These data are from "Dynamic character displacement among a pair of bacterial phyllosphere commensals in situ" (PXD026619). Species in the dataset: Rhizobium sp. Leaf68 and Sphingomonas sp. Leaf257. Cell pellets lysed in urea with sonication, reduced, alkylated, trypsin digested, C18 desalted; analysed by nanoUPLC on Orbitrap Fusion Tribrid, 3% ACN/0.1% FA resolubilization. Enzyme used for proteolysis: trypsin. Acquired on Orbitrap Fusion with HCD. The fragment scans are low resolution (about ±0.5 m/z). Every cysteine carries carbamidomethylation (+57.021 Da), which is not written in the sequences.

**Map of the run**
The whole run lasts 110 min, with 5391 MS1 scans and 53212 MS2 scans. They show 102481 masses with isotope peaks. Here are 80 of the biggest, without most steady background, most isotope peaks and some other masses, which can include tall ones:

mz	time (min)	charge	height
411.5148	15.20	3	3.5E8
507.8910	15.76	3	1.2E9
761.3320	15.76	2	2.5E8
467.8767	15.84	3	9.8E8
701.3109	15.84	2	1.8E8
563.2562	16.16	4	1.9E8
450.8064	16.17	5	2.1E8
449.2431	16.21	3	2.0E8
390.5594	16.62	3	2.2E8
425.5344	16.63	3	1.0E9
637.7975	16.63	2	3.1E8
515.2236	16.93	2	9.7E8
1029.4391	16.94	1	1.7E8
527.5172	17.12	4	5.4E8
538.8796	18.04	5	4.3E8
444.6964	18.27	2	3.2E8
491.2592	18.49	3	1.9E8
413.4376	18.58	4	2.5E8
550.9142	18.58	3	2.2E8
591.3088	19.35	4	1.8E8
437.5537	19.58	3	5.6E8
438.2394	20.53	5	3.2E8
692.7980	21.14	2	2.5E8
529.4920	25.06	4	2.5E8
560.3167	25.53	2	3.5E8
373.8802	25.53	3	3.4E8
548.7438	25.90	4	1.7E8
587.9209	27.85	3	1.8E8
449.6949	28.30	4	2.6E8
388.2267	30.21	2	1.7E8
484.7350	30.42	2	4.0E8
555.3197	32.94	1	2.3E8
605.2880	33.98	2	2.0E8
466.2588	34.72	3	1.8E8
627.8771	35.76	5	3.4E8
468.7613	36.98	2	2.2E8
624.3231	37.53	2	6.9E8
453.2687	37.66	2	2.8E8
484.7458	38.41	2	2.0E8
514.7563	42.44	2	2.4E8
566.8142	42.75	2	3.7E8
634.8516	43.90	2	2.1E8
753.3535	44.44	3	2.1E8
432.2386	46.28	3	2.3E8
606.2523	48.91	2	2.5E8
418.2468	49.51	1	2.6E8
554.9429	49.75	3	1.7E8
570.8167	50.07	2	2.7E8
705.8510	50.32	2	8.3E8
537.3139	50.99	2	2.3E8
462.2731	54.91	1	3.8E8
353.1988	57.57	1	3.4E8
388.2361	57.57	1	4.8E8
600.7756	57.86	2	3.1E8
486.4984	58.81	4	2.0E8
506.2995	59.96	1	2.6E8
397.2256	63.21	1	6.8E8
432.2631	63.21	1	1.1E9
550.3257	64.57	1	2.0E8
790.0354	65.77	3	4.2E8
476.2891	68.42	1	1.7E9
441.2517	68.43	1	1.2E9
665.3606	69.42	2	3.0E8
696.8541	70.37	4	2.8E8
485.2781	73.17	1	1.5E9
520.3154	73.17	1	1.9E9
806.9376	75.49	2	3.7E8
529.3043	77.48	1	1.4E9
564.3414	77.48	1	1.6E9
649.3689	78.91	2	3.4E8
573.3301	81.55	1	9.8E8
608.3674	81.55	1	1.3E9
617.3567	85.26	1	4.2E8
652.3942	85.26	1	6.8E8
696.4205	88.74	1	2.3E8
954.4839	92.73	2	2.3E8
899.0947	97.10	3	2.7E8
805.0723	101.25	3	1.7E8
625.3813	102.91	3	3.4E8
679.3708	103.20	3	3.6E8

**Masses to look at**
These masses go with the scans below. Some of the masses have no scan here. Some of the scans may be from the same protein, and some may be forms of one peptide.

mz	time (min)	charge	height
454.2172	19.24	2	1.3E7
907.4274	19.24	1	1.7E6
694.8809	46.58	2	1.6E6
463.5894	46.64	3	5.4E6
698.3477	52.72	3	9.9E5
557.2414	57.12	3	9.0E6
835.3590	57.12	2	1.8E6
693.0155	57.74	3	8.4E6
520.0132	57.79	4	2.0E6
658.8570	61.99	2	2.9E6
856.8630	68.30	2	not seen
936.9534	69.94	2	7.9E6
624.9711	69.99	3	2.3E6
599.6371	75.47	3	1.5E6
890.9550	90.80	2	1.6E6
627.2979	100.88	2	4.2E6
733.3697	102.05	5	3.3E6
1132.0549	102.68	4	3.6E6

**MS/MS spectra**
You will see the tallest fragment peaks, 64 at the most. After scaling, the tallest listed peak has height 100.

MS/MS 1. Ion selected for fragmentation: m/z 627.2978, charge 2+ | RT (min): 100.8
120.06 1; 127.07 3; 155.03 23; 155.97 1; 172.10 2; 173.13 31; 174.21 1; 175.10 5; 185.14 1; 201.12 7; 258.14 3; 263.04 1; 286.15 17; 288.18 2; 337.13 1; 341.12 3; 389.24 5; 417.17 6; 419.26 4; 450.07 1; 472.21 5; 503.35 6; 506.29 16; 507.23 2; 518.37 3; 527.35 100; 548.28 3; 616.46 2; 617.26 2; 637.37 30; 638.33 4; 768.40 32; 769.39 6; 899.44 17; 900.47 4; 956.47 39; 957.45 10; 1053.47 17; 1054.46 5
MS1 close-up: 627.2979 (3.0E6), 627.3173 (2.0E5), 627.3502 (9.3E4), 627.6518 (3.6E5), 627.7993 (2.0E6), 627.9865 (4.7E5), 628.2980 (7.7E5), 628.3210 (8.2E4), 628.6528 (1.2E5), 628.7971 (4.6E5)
Suggested sequence: SLPGMMMSMLR
Estimated probability: 98%
Lower-ranked matches: none
From: Dihydroxy-acid dehydratase (ilvD, A0ABU5LL53, Sphingomonas sanguinis)
Matched peaks: 175.10 [y1], 288.18 [y2], 419.26 [y3], 506.29 [y4], 637.37 [y5], 768.40 [y6], 899.44 [y7], 956.47 [y8], 1053.47 [y9], 527.35 [y9²⁺], 201.12 [b2], 617.26 [b6], 518.37 [y9-H2O²⁺], 173.13 [a2], 507.23 [y4 M+1], 638.33 [y5 M+1], 769.39 [y6 M+1], 900.47 [y7 M+1], 957.45 [y8 M+1], 1054.46 [y9 M+1]

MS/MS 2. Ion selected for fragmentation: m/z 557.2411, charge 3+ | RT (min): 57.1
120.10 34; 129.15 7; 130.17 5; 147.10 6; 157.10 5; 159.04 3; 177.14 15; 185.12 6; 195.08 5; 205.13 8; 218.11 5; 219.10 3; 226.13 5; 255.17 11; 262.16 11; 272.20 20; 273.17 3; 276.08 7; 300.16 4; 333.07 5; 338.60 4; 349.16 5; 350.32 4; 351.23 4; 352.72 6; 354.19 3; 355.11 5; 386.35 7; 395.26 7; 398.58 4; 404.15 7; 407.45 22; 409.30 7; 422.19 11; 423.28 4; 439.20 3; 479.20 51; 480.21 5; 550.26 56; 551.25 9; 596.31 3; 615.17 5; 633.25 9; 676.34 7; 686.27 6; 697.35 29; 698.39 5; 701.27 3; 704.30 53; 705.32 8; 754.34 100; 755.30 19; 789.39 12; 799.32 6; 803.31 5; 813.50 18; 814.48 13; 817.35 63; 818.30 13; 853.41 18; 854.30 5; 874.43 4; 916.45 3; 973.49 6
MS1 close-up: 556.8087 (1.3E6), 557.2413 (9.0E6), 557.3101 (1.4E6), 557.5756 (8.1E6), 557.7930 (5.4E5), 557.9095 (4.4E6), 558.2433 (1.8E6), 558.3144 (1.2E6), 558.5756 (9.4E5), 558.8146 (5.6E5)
Suggested sequence: GHCYDALVGFAGCDK
Estimated probability: 99%
Lower-ranked matches: none
From: Dihydroxy-acid dehydratase (ilvD, A0ABU5LL53, Sphingomonas sanguinis)
Matched peaks: 147.10 [y1], 262.16 [y2], 422.19 [y3], 479.20 [y4], 550.26 [y5], 697.35 [y6], 349.16 [y6²⁺], 754.34 [y7], 853.41 [y8], 195.08 [b2], 355.11 [b3], 633.25 [b5], 704.30 [b6], 352.72 [b6²⁺], 817.35 [b7], 409.30 [b7²⁺], 916.45 [b8], 973.49 [b9], 596.31 [b11²⁺], 129.15 [y1-H2O], 404.15 [y3-H2O], 177.14 [b2-H2O], 686.27 [b6-H2O], 799.32 [b7-H2O], 789.39 [a7], 120.10 [Imm-F], 423.28 [y3 M+1], 480.21 [y4 M+1], 551.25 [y5 M+1], 698.39 [y6 M+1], 705.32 [b6 M+1], 755.30 [y7 M+1], 818.30 [b7 M+1], 854.30 [y8 M+1]

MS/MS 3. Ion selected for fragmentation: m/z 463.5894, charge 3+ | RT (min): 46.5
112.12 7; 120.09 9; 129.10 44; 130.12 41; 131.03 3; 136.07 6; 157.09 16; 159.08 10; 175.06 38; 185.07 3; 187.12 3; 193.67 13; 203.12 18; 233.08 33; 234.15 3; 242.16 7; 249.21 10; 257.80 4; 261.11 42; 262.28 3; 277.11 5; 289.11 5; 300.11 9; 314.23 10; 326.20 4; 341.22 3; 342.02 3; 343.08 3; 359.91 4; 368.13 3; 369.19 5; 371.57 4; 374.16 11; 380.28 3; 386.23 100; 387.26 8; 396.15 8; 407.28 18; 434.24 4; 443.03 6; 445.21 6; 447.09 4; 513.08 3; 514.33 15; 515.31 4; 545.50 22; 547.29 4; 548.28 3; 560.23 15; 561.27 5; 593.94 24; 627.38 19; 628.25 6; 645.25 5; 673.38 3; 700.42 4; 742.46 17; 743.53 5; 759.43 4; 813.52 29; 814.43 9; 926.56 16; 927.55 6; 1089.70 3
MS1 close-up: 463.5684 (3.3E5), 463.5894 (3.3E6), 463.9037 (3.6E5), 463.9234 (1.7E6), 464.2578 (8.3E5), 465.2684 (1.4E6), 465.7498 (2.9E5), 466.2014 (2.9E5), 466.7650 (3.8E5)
Suggested sequence: TTPYIADLKPGGR
Estimated probability: 99%
Lower-ranked matches: none
From: Dihydroxy-acid dehydratase (ilvD, A0ABU5LL53, Sphingomonas sanguinis)
Matched peaks: 175.06 [y1], 289.11 [y3], 386.23 [y4], 193.67 [y4²⁺], 514.33 [y5], 257.80 [y5²⁺], 627.38 [y6], 314.23 [y6²⁺], 742.46 [y7], 813.52 [y8], 407.28 [y8²⁺], 926.56 [y9], 1089.70 [y10], 545.50 [y10²⁺], 593.94 [y11²⁺], 203.12 [b2], 300.11 [b3], 157.09 [y1-H2O], 369.19 [y4-NH3], 185.07 [b2-H2O], 445.21 [b4-H2O], 136.07 [Imm-Y], 387.26 [y4 M+1], 515.31 [y5 M+1], 628.25 [y6 M+1], 743.53 [y7 M+1], 814.43 [y8 M+1], 927.55 [y9 M+1]

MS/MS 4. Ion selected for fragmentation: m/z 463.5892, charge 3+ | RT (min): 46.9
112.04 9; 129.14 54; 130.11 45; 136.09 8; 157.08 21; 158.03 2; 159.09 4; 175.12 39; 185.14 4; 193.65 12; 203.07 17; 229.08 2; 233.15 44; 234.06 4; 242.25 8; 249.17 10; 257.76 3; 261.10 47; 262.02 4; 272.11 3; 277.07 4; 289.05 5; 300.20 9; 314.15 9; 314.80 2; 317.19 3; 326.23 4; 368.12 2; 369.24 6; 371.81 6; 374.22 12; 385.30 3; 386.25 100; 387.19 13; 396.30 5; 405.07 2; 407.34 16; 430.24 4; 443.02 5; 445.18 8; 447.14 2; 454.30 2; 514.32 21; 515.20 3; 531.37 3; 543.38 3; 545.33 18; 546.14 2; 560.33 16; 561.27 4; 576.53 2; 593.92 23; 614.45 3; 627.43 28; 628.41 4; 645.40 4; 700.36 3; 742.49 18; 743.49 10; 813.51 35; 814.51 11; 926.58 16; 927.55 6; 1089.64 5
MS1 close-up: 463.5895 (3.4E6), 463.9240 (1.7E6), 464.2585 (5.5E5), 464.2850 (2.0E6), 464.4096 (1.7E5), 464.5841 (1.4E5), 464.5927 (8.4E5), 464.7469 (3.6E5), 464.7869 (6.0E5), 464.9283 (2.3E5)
Same precursor as scan 3 and at about the same time. The peaks in common include that scan's y6²⁺, y7, y8, y8²⁺, y9, y10, y10²⁺ and y11²⁺.
Suggested sequence: TTPYIADLKPGGR
Estimated probability: 99%
Lower-ranked matches: none
From: Dihydroxy-acid dehydratase (ilvD, A0ABU5LL53, Sphingomonas sanguinis)
Matched peaks: 175.12 [y1], 386.25 [y4], 193.65 [y4²⁺], 514.32 [y5], 257.76 [y5²⁺], 627.43 [y6], 314.15 [y6²⁺], 742.49 [y7], 371.81 [y7²⁺], 813.51 [y8], 407.34 [y8²⁺], 926.58 [y9], 1089.64 [y10], 545.33 [y10²⁺], 593.92 [y11²⁺], 203.07 [b2], 300.20 [b3], 157.08 [y1-H2O], 369.24 [y4-NH3], 185.14 [b2-H2O], 445.18 [b4-H2O], 136.09 [Imm-Y], 387.19 [y4 M+1], 515.20 [y5 M+1], 628.41 [y6 M+1], 743.49 [y7 M+1], 814.51 [y8 M+1], 927.55 [y9 M+1]

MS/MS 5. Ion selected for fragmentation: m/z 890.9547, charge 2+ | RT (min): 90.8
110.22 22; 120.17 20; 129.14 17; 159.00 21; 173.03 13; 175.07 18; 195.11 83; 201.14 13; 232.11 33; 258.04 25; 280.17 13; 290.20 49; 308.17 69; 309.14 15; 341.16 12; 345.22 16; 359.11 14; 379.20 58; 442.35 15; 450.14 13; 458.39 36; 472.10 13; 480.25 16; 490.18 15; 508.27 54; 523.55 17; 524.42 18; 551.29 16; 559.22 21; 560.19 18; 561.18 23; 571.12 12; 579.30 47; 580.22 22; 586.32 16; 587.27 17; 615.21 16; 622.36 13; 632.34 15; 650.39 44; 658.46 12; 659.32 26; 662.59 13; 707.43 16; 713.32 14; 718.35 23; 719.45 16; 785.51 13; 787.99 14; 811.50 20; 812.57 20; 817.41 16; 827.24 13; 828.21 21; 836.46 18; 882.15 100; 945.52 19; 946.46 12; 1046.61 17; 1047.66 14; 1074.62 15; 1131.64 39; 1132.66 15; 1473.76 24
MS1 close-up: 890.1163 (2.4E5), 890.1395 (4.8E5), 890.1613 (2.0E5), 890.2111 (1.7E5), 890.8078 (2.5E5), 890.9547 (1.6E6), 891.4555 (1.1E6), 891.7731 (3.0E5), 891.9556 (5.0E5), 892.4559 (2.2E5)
Suggested sequence: HGIAEAAGEQVMELVAR
Estimated probability: 99%
Lower-ranked matches: none
From: a variant or close relative of Dihydroxy-acid dehydratase (ilvD, A0ABU5LL53, Sphingomonas sanguinis)
Matched peaks: 175.07 [y1], 345.22 [y3], 458.39 [y4], 587.27 [y5], 718.35 [y6], 817.41 [y7], 945.52 [y8], 1074.62 [y9], 1131.64 [y10], 1473.76 [y14], 195.11 [b2], 308.17 [b3], 379.20 [b4], 508.27 [b5], 579.30 [b6], 650.39 [b7], 707.43 [b8], 836.46 [b9], 290.20 [b3-H2O], 490.18 [b5-H2O], 632.34 [b7-H2O], 280.17 [a3], 480.25 [a5], 551.29 [a6], 622.36 [a7], 882.15 [prec-H2O²⁺], 580.22 [b6 M+1], 1132.66 [y10 M+1]

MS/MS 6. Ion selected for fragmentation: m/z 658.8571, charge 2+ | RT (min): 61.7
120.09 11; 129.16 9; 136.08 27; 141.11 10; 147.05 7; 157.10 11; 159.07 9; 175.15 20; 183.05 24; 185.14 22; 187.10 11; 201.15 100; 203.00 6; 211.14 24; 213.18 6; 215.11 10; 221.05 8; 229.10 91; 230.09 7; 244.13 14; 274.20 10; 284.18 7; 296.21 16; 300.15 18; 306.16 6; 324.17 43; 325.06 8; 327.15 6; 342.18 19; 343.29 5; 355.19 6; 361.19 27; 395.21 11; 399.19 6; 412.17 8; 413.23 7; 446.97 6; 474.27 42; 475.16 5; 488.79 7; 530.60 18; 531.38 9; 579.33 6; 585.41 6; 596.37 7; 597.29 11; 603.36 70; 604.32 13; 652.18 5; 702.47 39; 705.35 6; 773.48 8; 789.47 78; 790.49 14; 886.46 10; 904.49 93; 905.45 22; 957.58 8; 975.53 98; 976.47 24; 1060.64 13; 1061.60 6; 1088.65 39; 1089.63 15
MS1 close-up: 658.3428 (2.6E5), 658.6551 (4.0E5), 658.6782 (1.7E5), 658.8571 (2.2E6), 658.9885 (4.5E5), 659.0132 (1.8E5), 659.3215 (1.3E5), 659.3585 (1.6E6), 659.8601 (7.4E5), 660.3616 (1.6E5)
Suggested sequence: EVIADSVELSVR
Estimated probability: 99%
Lower-ranked matches: none
From: Dihydroxy-acid dehydratase (ilvD, A0ABU5LL53, Sphingomonas sanguinis)
Matched peaks: 175.15 [y1], 274.20 [y2], 361.19 [y3], 474.27 [y4], 603.36 [y5], 702.47 [y6], 789.47 [y7], 904.49 [y8], 975.53 [y9], 1088.65 [y10], 229.10 [b2], 342.18 [b3], 413.23 [b4], 157.10 [y1-H2O], 886.46 [y8-H2O], 957.58 [y9-H2O], 211.14 [b2-H2O], 324.17 [b3-H2O], 395.21 [b4-H2O], 597.29 [b6-H2O], 201.15 [a2], 475.16 [y4 M+1], 604.32 [y5 M+1], 790.49 [y7 M+1], 905.45 [y8 M+1], 976.47 [y9 M+1], 1089.63 [y10 M+1]

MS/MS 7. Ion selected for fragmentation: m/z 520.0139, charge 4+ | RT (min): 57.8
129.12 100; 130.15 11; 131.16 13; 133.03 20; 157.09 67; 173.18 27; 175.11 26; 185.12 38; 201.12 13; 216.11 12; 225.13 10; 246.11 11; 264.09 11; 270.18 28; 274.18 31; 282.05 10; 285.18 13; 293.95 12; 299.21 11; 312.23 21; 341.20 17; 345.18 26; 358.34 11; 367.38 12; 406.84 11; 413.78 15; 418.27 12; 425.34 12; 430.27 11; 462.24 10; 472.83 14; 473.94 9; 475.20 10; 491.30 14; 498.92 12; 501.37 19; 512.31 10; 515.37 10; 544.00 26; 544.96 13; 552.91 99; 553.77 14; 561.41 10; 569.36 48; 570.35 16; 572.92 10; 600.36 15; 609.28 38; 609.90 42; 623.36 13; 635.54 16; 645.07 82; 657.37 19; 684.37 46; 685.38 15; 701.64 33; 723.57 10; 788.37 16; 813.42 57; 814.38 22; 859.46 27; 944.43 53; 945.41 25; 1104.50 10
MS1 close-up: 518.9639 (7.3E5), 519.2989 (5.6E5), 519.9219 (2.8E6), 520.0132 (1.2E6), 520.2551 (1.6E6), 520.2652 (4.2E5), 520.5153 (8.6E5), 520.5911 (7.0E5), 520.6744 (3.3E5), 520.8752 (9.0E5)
Suggested sequence: RFNTITVTDGIAMGHQGMK
Estimated probability: 99%
Lower-ranked matches: none
From: Dihydroxy-acid dehydratase (ilvD, A0ABU5LL53, Sphingomonas sanguinis)
Matched peaks: 600.36 [y5], 657.37 [y6], 788.37 [y7], 859.46 [y8], 430.27 [y8²⁺], 515.37 [y10²⁺], 572.92 [y11²⁺], 623.36 [y12²⁺], 723.57 [y14²⁺], 418.27 [b3], 367.38 [b6²⁺], 609.90 [b11²⁺], 491.30 [a4], 129.12 [a1 or y1-H2O]

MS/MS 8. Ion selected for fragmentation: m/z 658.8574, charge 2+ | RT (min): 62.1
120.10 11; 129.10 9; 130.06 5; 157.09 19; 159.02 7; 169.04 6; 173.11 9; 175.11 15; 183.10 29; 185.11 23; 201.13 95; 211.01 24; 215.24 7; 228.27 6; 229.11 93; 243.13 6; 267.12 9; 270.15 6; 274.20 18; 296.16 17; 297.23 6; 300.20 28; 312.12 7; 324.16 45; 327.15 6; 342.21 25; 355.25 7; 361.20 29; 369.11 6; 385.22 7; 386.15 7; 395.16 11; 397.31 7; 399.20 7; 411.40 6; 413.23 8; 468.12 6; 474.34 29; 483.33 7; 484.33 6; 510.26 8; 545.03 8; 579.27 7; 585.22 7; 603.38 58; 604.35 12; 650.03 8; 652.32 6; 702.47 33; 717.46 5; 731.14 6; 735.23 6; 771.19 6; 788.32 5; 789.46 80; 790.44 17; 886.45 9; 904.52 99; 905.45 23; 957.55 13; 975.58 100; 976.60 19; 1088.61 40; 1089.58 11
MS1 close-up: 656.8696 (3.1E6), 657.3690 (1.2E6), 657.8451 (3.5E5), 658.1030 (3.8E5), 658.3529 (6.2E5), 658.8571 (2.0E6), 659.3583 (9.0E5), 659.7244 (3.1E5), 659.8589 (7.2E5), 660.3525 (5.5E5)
The same precursor as scan 6 and at about the same time. Recurring here: that scan's y3, y4, y5, y6, y7, y8, y9 and y10.
Suggested sequence: EVIADSVELSVR
Estimated probability: 99%
Lower-ranked matches: none
From: Dihydroxy-acid dehydratase (ilvD, A0ABU5LL53, Sphingomonas sanguinis)
Matched peaks: 175.11 [y1], 274.20 [y2], 361.20 [y3], 474.34 [y4], 603.38 [y5], 702.47 [y6], 789.46 [y7], 904.52 [y8], 975.58 [y9], 1088.61 [y10], 545.03 [y10²⁺], 229.11 [b2], 342.21 [b3], 413.23 [b4], 157.09 [y1-H2O], 886.45 [y8-H2O], 957.55 [y9-H2O], 211.01 [b2-H2O], 324.16 [b3-H2O], 510.26 [b5-H2O], 201.13 [a2], 385.22 [a4], 395.16 [b4-H2O or y7²⁺], 650.03 [prec-H2O²⁺], 604.35 [y5 M+1], 790.44 [y7 M+1], 905.45 [y8 M+1], 976.60 [y9 M+1], 1089.58 [y10 M+1]

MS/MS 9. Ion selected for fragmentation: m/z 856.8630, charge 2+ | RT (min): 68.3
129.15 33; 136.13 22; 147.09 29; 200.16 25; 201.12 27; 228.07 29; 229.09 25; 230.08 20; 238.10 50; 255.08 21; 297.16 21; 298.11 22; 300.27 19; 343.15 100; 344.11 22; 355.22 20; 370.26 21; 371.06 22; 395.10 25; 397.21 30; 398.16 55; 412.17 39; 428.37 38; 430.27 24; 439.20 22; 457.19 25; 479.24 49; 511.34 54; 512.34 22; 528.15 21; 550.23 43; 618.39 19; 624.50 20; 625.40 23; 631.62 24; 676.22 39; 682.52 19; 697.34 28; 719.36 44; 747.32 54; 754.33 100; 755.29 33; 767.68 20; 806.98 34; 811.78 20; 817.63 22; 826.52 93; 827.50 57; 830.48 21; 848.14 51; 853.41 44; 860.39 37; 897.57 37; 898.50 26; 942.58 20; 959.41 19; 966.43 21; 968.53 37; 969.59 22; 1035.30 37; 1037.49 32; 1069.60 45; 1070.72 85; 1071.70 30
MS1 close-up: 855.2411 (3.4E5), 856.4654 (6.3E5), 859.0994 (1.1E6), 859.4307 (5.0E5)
Compared with scan 2, this peptide measures about 43.01 Da heavier. The peaks in common include that scan's y1, y4, y5, y6, y7 and y8. Moved by the same mass: scan 2's b2 to 238.10, b3 to 398.16, b5 to 676.22, b6 to 747.32, b7 to 860.39.
Suggested sequence: (+43.01)-GHCYDALVGFAGCDK
Estimated probability: 80%
Lower-ranked matches: something unlisted (confidence 20%)
From: Dihydroxy-acid dehydratase (ilvD, A0ABU5LL53, Sphingomonas sanguinis), if the peptide is right
Matched peaks: 147.09 [y1], 479.24 [y4], 550.23 [y5], 697.34 [y6], 754.33 [y7], 853.41 [y8], 966.43 [y9], 1037.49 [y10], 806.98 [y14²⁺], 238.10 [b2], 398.16 [b3], 676.22 [b5], 747.32 [b6], 860.39 [b7], 959.41 [b8], 129.15 [y1-H2O], 370.26 [a3], 848.14 [prec-H2O²⁺], 136.13 [Imm-Y], 755.29 [y7 M+1]

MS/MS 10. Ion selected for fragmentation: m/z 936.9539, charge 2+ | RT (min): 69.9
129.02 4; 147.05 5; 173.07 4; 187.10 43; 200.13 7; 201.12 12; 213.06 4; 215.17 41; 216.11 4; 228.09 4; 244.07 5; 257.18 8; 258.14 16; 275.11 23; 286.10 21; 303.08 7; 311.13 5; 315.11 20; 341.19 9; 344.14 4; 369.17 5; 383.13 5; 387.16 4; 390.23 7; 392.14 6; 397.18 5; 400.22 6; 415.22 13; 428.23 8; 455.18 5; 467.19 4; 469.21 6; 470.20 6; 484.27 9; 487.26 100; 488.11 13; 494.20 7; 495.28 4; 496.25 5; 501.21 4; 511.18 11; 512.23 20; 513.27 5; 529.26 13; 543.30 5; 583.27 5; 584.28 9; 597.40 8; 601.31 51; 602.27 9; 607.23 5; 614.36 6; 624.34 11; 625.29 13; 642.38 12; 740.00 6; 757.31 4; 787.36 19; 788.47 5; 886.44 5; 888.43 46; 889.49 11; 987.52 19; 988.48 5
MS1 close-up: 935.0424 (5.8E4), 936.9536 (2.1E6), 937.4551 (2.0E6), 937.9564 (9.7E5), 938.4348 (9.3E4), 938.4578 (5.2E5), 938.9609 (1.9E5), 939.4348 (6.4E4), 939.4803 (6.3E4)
Suggested sequence: TLAENIDEVTWNPDQK
Estimated probability: 99%
Lower-ranked matches: none
From: a variant or close relative of Dihydroxy-acid dehydratase (ilvD, A0ABU5LL53, Sphingomonas sanguinis)
Matched peaks: 147.05 [y1], 275.11 [y2], 390.23 [y3], 487.26 [y4], 601.31 [y5], 787.36 [y6], 888.43 [y7], 987.52 [y8], 215.17 [b2], 286.10 [b3], 415.22 [b4], 529.26 [b5], 642.38 [b6], 757.31 [b7], 886.44 [b8], 129.02 [y1-H2O], 257.18 [y2-H2O], 469.21 [y4-H2O], 583.27 [y5-H2O], 584.28 [y5-NH3], 397.18 [b4-H2O], 511.18 [b5-H2O], 512.23 [b5-NH3], 624.34 [b6-H2O], 625.29 [b6-NH3], 187.10 [a2], 387.16 [a4], 501.21 [a5], 614.36 [a6], 258.14 [a3 or y2-NH3], 488.11 [y4 M+1], 513.27 [b5-NH3 M+1], 602.27 [y5 M+1], 788.47 [y6 M+1], 889.49 [y7 M+1], 988.48 [y8 M+1]

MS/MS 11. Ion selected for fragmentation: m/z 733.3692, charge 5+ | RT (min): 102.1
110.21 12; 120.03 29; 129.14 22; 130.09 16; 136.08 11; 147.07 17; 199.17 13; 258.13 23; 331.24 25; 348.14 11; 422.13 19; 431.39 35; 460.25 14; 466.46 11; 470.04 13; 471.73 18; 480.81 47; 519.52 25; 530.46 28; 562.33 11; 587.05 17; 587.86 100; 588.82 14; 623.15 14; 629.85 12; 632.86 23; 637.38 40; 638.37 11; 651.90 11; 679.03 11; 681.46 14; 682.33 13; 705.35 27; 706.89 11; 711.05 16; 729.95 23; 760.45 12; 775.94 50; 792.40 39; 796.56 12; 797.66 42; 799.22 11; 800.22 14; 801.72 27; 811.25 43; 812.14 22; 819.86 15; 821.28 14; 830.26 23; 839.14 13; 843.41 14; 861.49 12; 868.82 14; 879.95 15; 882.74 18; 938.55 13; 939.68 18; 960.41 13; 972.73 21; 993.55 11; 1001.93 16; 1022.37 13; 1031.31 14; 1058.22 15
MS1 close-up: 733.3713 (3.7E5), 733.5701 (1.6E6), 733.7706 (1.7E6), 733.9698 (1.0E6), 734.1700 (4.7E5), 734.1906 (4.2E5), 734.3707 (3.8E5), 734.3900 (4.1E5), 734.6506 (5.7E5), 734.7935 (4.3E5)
Suggested sequence: HHDRDVTVVDVFEAVGQHAAGNCPLHDLIALEK
Estimated probability: 99%
Lower-ranked matches: none
From: Dihydroxy-acid dehydratase (ilvD, A0ABU5LL53, Sphingomonas sanguinis)
Matched peaks: 147.07 [y1], 460.25 [y4], 938.55 [y8], 972.73 [y18²⁺], 1022.37 [y19²⁺], 797.66 [y22³⁺], 331.24 [b5²⁺], 760.45 [b6], 861.49 [b7], 431.39 [b7²⁺], 960.41 [b8], 480.81 [b8²⁺], 530.46 [b9²⁺], 587.86 [b10²⁺], 637.38 [b11²⁺], 711.05 [b12²⁺], 843.41 [b7-H2O], 811.25 [b14²⁺ or y15²⁺], 879.95 [y16²⁺ or b16-H2O²⁺], 729.95 [prec-H2O⁵⁺], 120.03 [Imm-F]

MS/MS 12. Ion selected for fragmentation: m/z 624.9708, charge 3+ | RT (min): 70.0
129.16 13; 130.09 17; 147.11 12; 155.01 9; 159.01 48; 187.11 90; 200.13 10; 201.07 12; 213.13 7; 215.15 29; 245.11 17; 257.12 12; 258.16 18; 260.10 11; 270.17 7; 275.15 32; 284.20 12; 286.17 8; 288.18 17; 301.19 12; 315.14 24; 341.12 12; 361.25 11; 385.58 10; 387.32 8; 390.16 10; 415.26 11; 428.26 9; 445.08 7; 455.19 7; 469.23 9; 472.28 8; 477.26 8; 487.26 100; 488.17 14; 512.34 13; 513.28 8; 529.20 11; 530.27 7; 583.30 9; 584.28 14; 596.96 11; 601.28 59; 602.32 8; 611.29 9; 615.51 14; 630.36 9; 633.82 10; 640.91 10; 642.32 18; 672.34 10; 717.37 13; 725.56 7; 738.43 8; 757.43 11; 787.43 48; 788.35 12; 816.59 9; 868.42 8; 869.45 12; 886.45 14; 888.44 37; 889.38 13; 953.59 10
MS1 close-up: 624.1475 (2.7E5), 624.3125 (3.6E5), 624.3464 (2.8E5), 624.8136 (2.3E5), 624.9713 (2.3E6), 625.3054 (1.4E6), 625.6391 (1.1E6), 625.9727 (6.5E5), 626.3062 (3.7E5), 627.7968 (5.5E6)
Same neutral mass as scan 10, in a different charge state and at about the same time. The peaks in common include scan 10's b7, y1, y2, y3, y4, y5, y6 and y7.
Suggested sequence: TLAENIDEVTWNPDQK
Estimated probability: 99%
Lower-ranked matches: none
From: a variant or close relative of Dihydroxy-acid dehydratase (ilvD, A0ABU5LL53, Sphingomonas sanguinis)
Matched peaks: 147.11 [y1], 275.15 [y2], 390.16 [y3], 487.26 [y4], 601.28 [y5], 301.19 [y5²⁺], 787.43 [y6], 888.44 [y7], 215.15 [b2], 286.17 [b3], 415.26 [b4], 529.20 [b5], 642.32 [b6], 757.43 [b7], 129.16 [y1-H2O], 130.09 [y1-NH3], 257.12 [y2-H2O], 469.23 [y4-H2O], 583.30 [y5-H2O], 584.28 [y5-NH3], 868.42 [b8-H2O], 187.11 [a2], 387.32 [a4], 258.16 [a3 or y2-NH3], 886.45 [b8 or y15²⁺], 159.01 [Imm-W], 488.17 [y4 M+1], 602.32 [y5 M+1], 788.35 [y6 M+1], 889.38 [y7 M+1]

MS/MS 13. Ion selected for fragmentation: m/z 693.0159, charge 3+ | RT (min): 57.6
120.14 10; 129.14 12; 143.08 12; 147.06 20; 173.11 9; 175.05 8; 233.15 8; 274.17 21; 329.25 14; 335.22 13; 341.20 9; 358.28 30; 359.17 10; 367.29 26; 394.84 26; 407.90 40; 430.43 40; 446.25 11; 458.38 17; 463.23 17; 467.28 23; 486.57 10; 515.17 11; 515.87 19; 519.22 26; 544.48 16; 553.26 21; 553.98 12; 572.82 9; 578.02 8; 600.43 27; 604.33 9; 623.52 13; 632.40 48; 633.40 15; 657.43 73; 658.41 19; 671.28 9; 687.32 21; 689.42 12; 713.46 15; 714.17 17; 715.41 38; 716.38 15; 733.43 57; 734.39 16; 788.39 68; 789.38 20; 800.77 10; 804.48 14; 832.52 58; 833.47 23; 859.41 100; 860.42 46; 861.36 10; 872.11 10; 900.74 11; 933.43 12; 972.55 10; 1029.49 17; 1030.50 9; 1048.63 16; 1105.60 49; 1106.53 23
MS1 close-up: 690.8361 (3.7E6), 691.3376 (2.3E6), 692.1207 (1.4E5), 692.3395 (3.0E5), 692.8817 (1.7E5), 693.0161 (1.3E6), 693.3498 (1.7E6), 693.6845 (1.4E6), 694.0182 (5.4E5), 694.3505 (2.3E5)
The same neutral mass as scan 7, in a different charge state and at about the same time. Recurring here: that scan's b6²⁺, y5, y6, y7, y8, y8²⁺, y11²⁺ and y12²⁺.
Suggested sequence: RFNTITVTDGIAMGHQGMK
Estimated probability: 99%
Lower-ranked matches: none
From: Dihydroxy-acid dehydratase (ilvD, A0ABU5LL53, Sphingomonas sanguinis)
Matched peaks: 147.06 [y1], 335.22 [y3], 463.23 [y4], 600.43 [y5], 657.43 [y6], 329.25 [y6²⁺], 788.39 [y7], 394.84 [y7²⁺], 859.41 [y8], 430.43 [y8²⁺], 972.55 [y9], 1029.49 [y10], 572.82 [y11²⁺], 623.52 [y12²⁺], 519.22 [b4], 632.40 [b5], 733.43 [b6], 367.29 [b6²⁺], 832.52 [b7], 467.28 [b8²⁺], 1048.63 [b9], 1105.60 [b10], 553.26 [b10²⁺], 872.11 [b16²⁺], 900.74 [b17²⁺], 446.25 [y4-NH3], 715.41 [b6-H2O], 544.48 [b10-H2O²⁺], 804.48 [a7], 129.14 [a1 or y1-H2O], 687.32 [prec-H2O³⁺], 120.14 [Imm-F], 633.40 [b5 M+1], 658.41 [y6 M+1], 734.39 [b6 M+1], 789.38 [y7 M+1], 833.47 [b7 M+1], 860.42 [y8 M+1], 1030.50 [y10 M+1], 1106.53 [b10 M+1]

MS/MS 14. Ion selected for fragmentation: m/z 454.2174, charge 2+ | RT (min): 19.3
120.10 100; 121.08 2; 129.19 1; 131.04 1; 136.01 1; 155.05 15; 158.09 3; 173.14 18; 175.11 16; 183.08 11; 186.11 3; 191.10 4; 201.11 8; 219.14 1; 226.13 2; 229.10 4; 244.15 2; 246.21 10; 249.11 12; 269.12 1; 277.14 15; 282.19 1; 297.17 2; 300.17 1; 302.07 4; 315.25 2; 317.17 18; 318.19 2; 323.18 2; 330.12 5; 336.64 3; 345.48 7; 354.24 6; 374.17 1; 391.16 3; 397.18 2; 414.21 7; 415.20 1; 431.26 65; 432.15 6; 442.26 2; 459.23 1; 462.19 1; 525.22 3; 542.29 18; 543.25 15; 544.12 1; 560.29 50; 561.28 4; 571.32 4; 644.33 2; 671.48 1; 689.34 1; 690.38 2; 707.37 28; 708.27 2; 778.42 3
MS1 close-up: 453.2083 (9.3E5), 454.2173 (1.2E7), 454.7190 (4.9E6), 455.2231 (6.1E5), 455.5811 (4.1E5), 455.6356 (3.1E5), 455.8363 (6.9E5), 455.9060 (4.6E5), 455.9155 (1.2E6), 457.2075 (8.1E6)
Suggested sequence: EAFENAAR
Estimated probability: 99%
Lower-ranked matches: none
From: Dihydroxy-acid dehydratase (ilvD, A0ABU5LL53, Sphingomonas sanguinis)
Matched peaks: 175.11 [y1], 246.21 [y2], 317.17 [y3], 431.26 [y4], 560.29 [y5], 707.37 [y6], 354.24 [y6²⁺], 778.42 [y7], 201.11 [b2], 158.09 [y1-NH3], 229.10 [y2-NH3], 414.21 [y4-NH3], 542.29 [y5-H2O], 183.08 [b2-H2O], 330.12 [b3-H2O], 173.14 [a2], 120.10 [Imm-F], 415.20 [y4-NH3 M+1], 432.15 [y4 M+1], 561.28 [y5 M+1], 708.27 [y6 M+1]

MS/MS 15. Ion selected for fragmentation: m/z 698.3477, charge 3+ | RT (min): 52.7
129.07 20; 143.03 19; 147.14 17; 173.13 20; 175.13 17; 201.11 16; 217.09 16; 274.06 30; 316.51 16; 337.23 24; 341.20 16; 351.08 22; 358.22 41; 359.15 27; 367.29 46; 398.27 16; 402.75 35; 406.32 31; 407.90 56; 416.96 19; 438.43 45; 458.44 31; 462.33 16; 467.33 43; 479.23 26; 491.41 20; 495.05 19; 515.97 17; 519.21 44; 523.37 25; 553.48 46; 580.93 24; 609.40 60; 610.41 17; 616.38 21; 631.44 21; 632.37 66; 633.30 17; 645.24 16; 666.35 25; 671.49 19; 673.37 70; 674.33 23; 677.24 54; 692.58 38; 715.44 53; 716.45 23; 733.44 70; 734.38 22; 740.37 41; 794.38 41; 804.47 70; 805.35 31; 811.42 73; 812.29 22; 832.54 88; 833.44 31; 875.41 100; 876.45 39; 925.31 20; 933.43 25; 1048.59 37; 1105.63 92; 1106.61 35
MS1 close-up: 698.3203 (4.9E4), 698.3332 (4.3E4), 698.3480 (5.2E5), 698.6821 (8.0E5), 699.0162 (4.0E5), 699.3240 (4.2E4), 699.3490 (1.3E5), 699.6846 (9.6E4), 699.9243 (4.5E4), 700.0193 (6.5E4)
Relative to scan 7, this peptide measures about 15.99 Da heavier. The peaks in common include that scan's b6²⁺. Shifted by that mass, divided by the ion's charge: scan 7's y5 to 616.38, y6 to 673.37, y7 to 804.47, y8 to 875.41, y8²⁺ to 438.43.
Suggested sequence: RFNTITVTDGIAMGHQGM(+15.99)K
Estimated probability: 99%
Lower-ranked matches: none
From: Dihydroxy-acid dehydratase (ilvD, A0ABU5LL53, Sphingomonas sanguinis)
Matched peaks: 147.14 [y1], 351.08 [y3], 479.23 [y4], 616.38 [y5], 673.37 [y6], 337.23 [y6²⁺], 804.47 [y7], 402.75 [y7²⁺], 875.41 [y8], 438.43 [y8²⁺], 495.05 [y9²⁺], 523.37 [y10²⁺], 580.93 [y11²⁺], 631.44 [y12²⁺], 519.21 [b4], 632.37 [b5], 733.44 [b6], 367.29 [b6²⁺], 832.54 [b7], 416.96 [b7²⁺], 933.43 [b8], 467.33 [b8²⁺], 1048.59 [b9], 1105.63 [b10], 553.48 [b10²⁺], 462.33 [y4-NH3], 715.44 [b6-H2O], 515.97 [b9-H2O²⁺], 129.07 [a1 or y1-H2O], 692.58 [prec-H2O³⁺], 633.30 [b5 M+1], 674.33 [y6 M+1], 734.38 [b6 M+1], 805.35 [y7 M+1], 833.44 [b7 M+1], 876.45 [y8 M+1], 1106.61 [b10 M+1]

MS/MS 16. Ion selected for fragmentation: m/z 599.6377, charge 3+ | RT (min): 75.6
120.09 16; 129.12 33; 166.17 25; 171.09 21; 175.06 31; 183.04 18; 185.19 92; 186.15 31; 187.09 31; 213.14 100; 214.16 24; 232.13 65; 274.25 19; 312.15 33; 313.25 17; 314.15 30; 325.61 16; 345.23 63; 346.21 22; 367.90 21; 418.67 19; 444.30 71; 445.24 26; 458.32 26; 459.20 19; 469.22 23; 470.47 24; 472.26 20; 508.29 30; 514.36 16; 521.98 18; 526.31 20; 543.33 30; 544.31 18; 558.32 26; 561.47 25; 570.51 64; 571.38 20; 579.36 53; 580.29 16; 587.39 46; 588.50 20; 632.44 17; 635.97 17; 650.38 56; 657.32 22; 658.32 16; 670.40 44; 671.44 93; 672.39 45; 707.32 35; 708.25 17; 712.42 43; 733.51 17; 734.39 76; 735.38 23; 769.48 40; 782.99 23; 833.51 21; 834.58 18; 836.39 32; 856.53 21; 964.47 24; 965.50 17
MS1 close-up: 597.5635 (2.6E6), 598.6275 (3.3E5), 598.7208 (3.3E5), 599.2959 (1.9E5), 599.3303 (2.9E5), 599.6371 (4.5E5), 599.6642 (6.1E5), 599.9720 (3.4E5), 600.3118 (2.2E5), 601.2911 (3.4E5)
Relative to scan 5, this peptide measures about 16.00 Da heavier. Recurring here: scan 5's b6, b7, b8, b9, y1, y3, y4 and y5. Moved by the same mass: that scan's y6 to 734.39, y7 to 833.51.
Suggested sequence: HGIAEAAGEQVM(+15.99)ELVAR
Estimated probability: 99%
Lower-ranked matches: none
From: a variant or close relative of Dihydroxy-acid dehydratase (ilvD, A0ABU5LL53, Sphingomonas sanguinis)
Matched peaks: 175.06 [y1], 345.23 [y3], 458.32 [y4], 587.39 [y5], 734.39 [y6], 367.90 [y6²⁺], 833.51 [y7], 508.29 [b5], 579.36 [b6], 650.38 [b7], 325.61 [b7²⁺], 707.32 [b8], 836.39 [b9], 418.67 [b9²⁺], 964.47 [b10], 670.40 [b13²⁺], 580.29 [b6 M+1], 588.50 [y5 M+1], 708.25 [b8 M+1], 735.38 [y6 M+1], 965.50 [b10 M+1]

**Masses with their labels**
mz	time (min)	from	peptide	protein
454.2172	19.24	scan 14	EAFENAAR	ilvD
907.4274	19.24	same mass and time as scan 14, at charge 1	EAFENAAR	ilvD
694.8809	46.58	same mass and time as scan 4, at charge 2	TTPYIADLKPGGR	ilvD
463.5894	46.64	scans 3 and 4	TTPYIADLKPGGR	ilvD
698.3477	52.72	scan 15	RFNTITVTDGIAMGHQGM(+15.99)K	ilvD
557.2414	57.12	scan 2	GHCYDALVGFAGCDK	ilvD
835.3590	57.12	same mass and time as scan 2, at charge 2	GHCYDALVGFAGCDK	ilvD
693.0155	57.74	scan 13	RFNTITVTDGIAMGHQGMK	ilvD
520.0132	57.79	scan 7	RFNTITVTDGIAMGHQGMK	ilvD
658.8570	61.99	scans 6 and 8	EVIADSVELSVR	ilvD
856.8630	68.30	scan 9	(+43.01)-GHCYDALVGFAGCDK (uncertain)	ilvD, if the peptide is right
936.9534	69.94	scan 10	TLAENIDEVTWNPDQK	a variant or close relative of ilvD
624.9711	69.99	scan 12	TLAENIDEVTWNPDQK	a variant or close relative of ilvD
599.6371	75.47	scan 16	HGIAEAAGEQVM(+15.99)ELVAR	a variant or close relative of ilvD
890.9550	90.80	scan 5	HGIAEAAGEQVMELVAR	a variant or close relative of ilvD
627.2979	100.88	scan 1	SLPGMMMSMLR	ilvD
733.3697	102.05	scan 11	HHDRDVTVVDVFEAVGQHAAGNCPLHDLIALEK	ilvD
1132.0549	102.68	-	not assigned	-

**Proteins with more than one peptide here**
- Scans 1, 2, 3, 4, 5, 6, 7, 8, 10, 11, 12, 13, 14, 15 and 16: 9 peptides of Dihydroxy-acid dehydratase (ilvD, A0ABU5LL53, Sphingomonas sanguinis) or of its close relatives. Scan 9 may belong here too.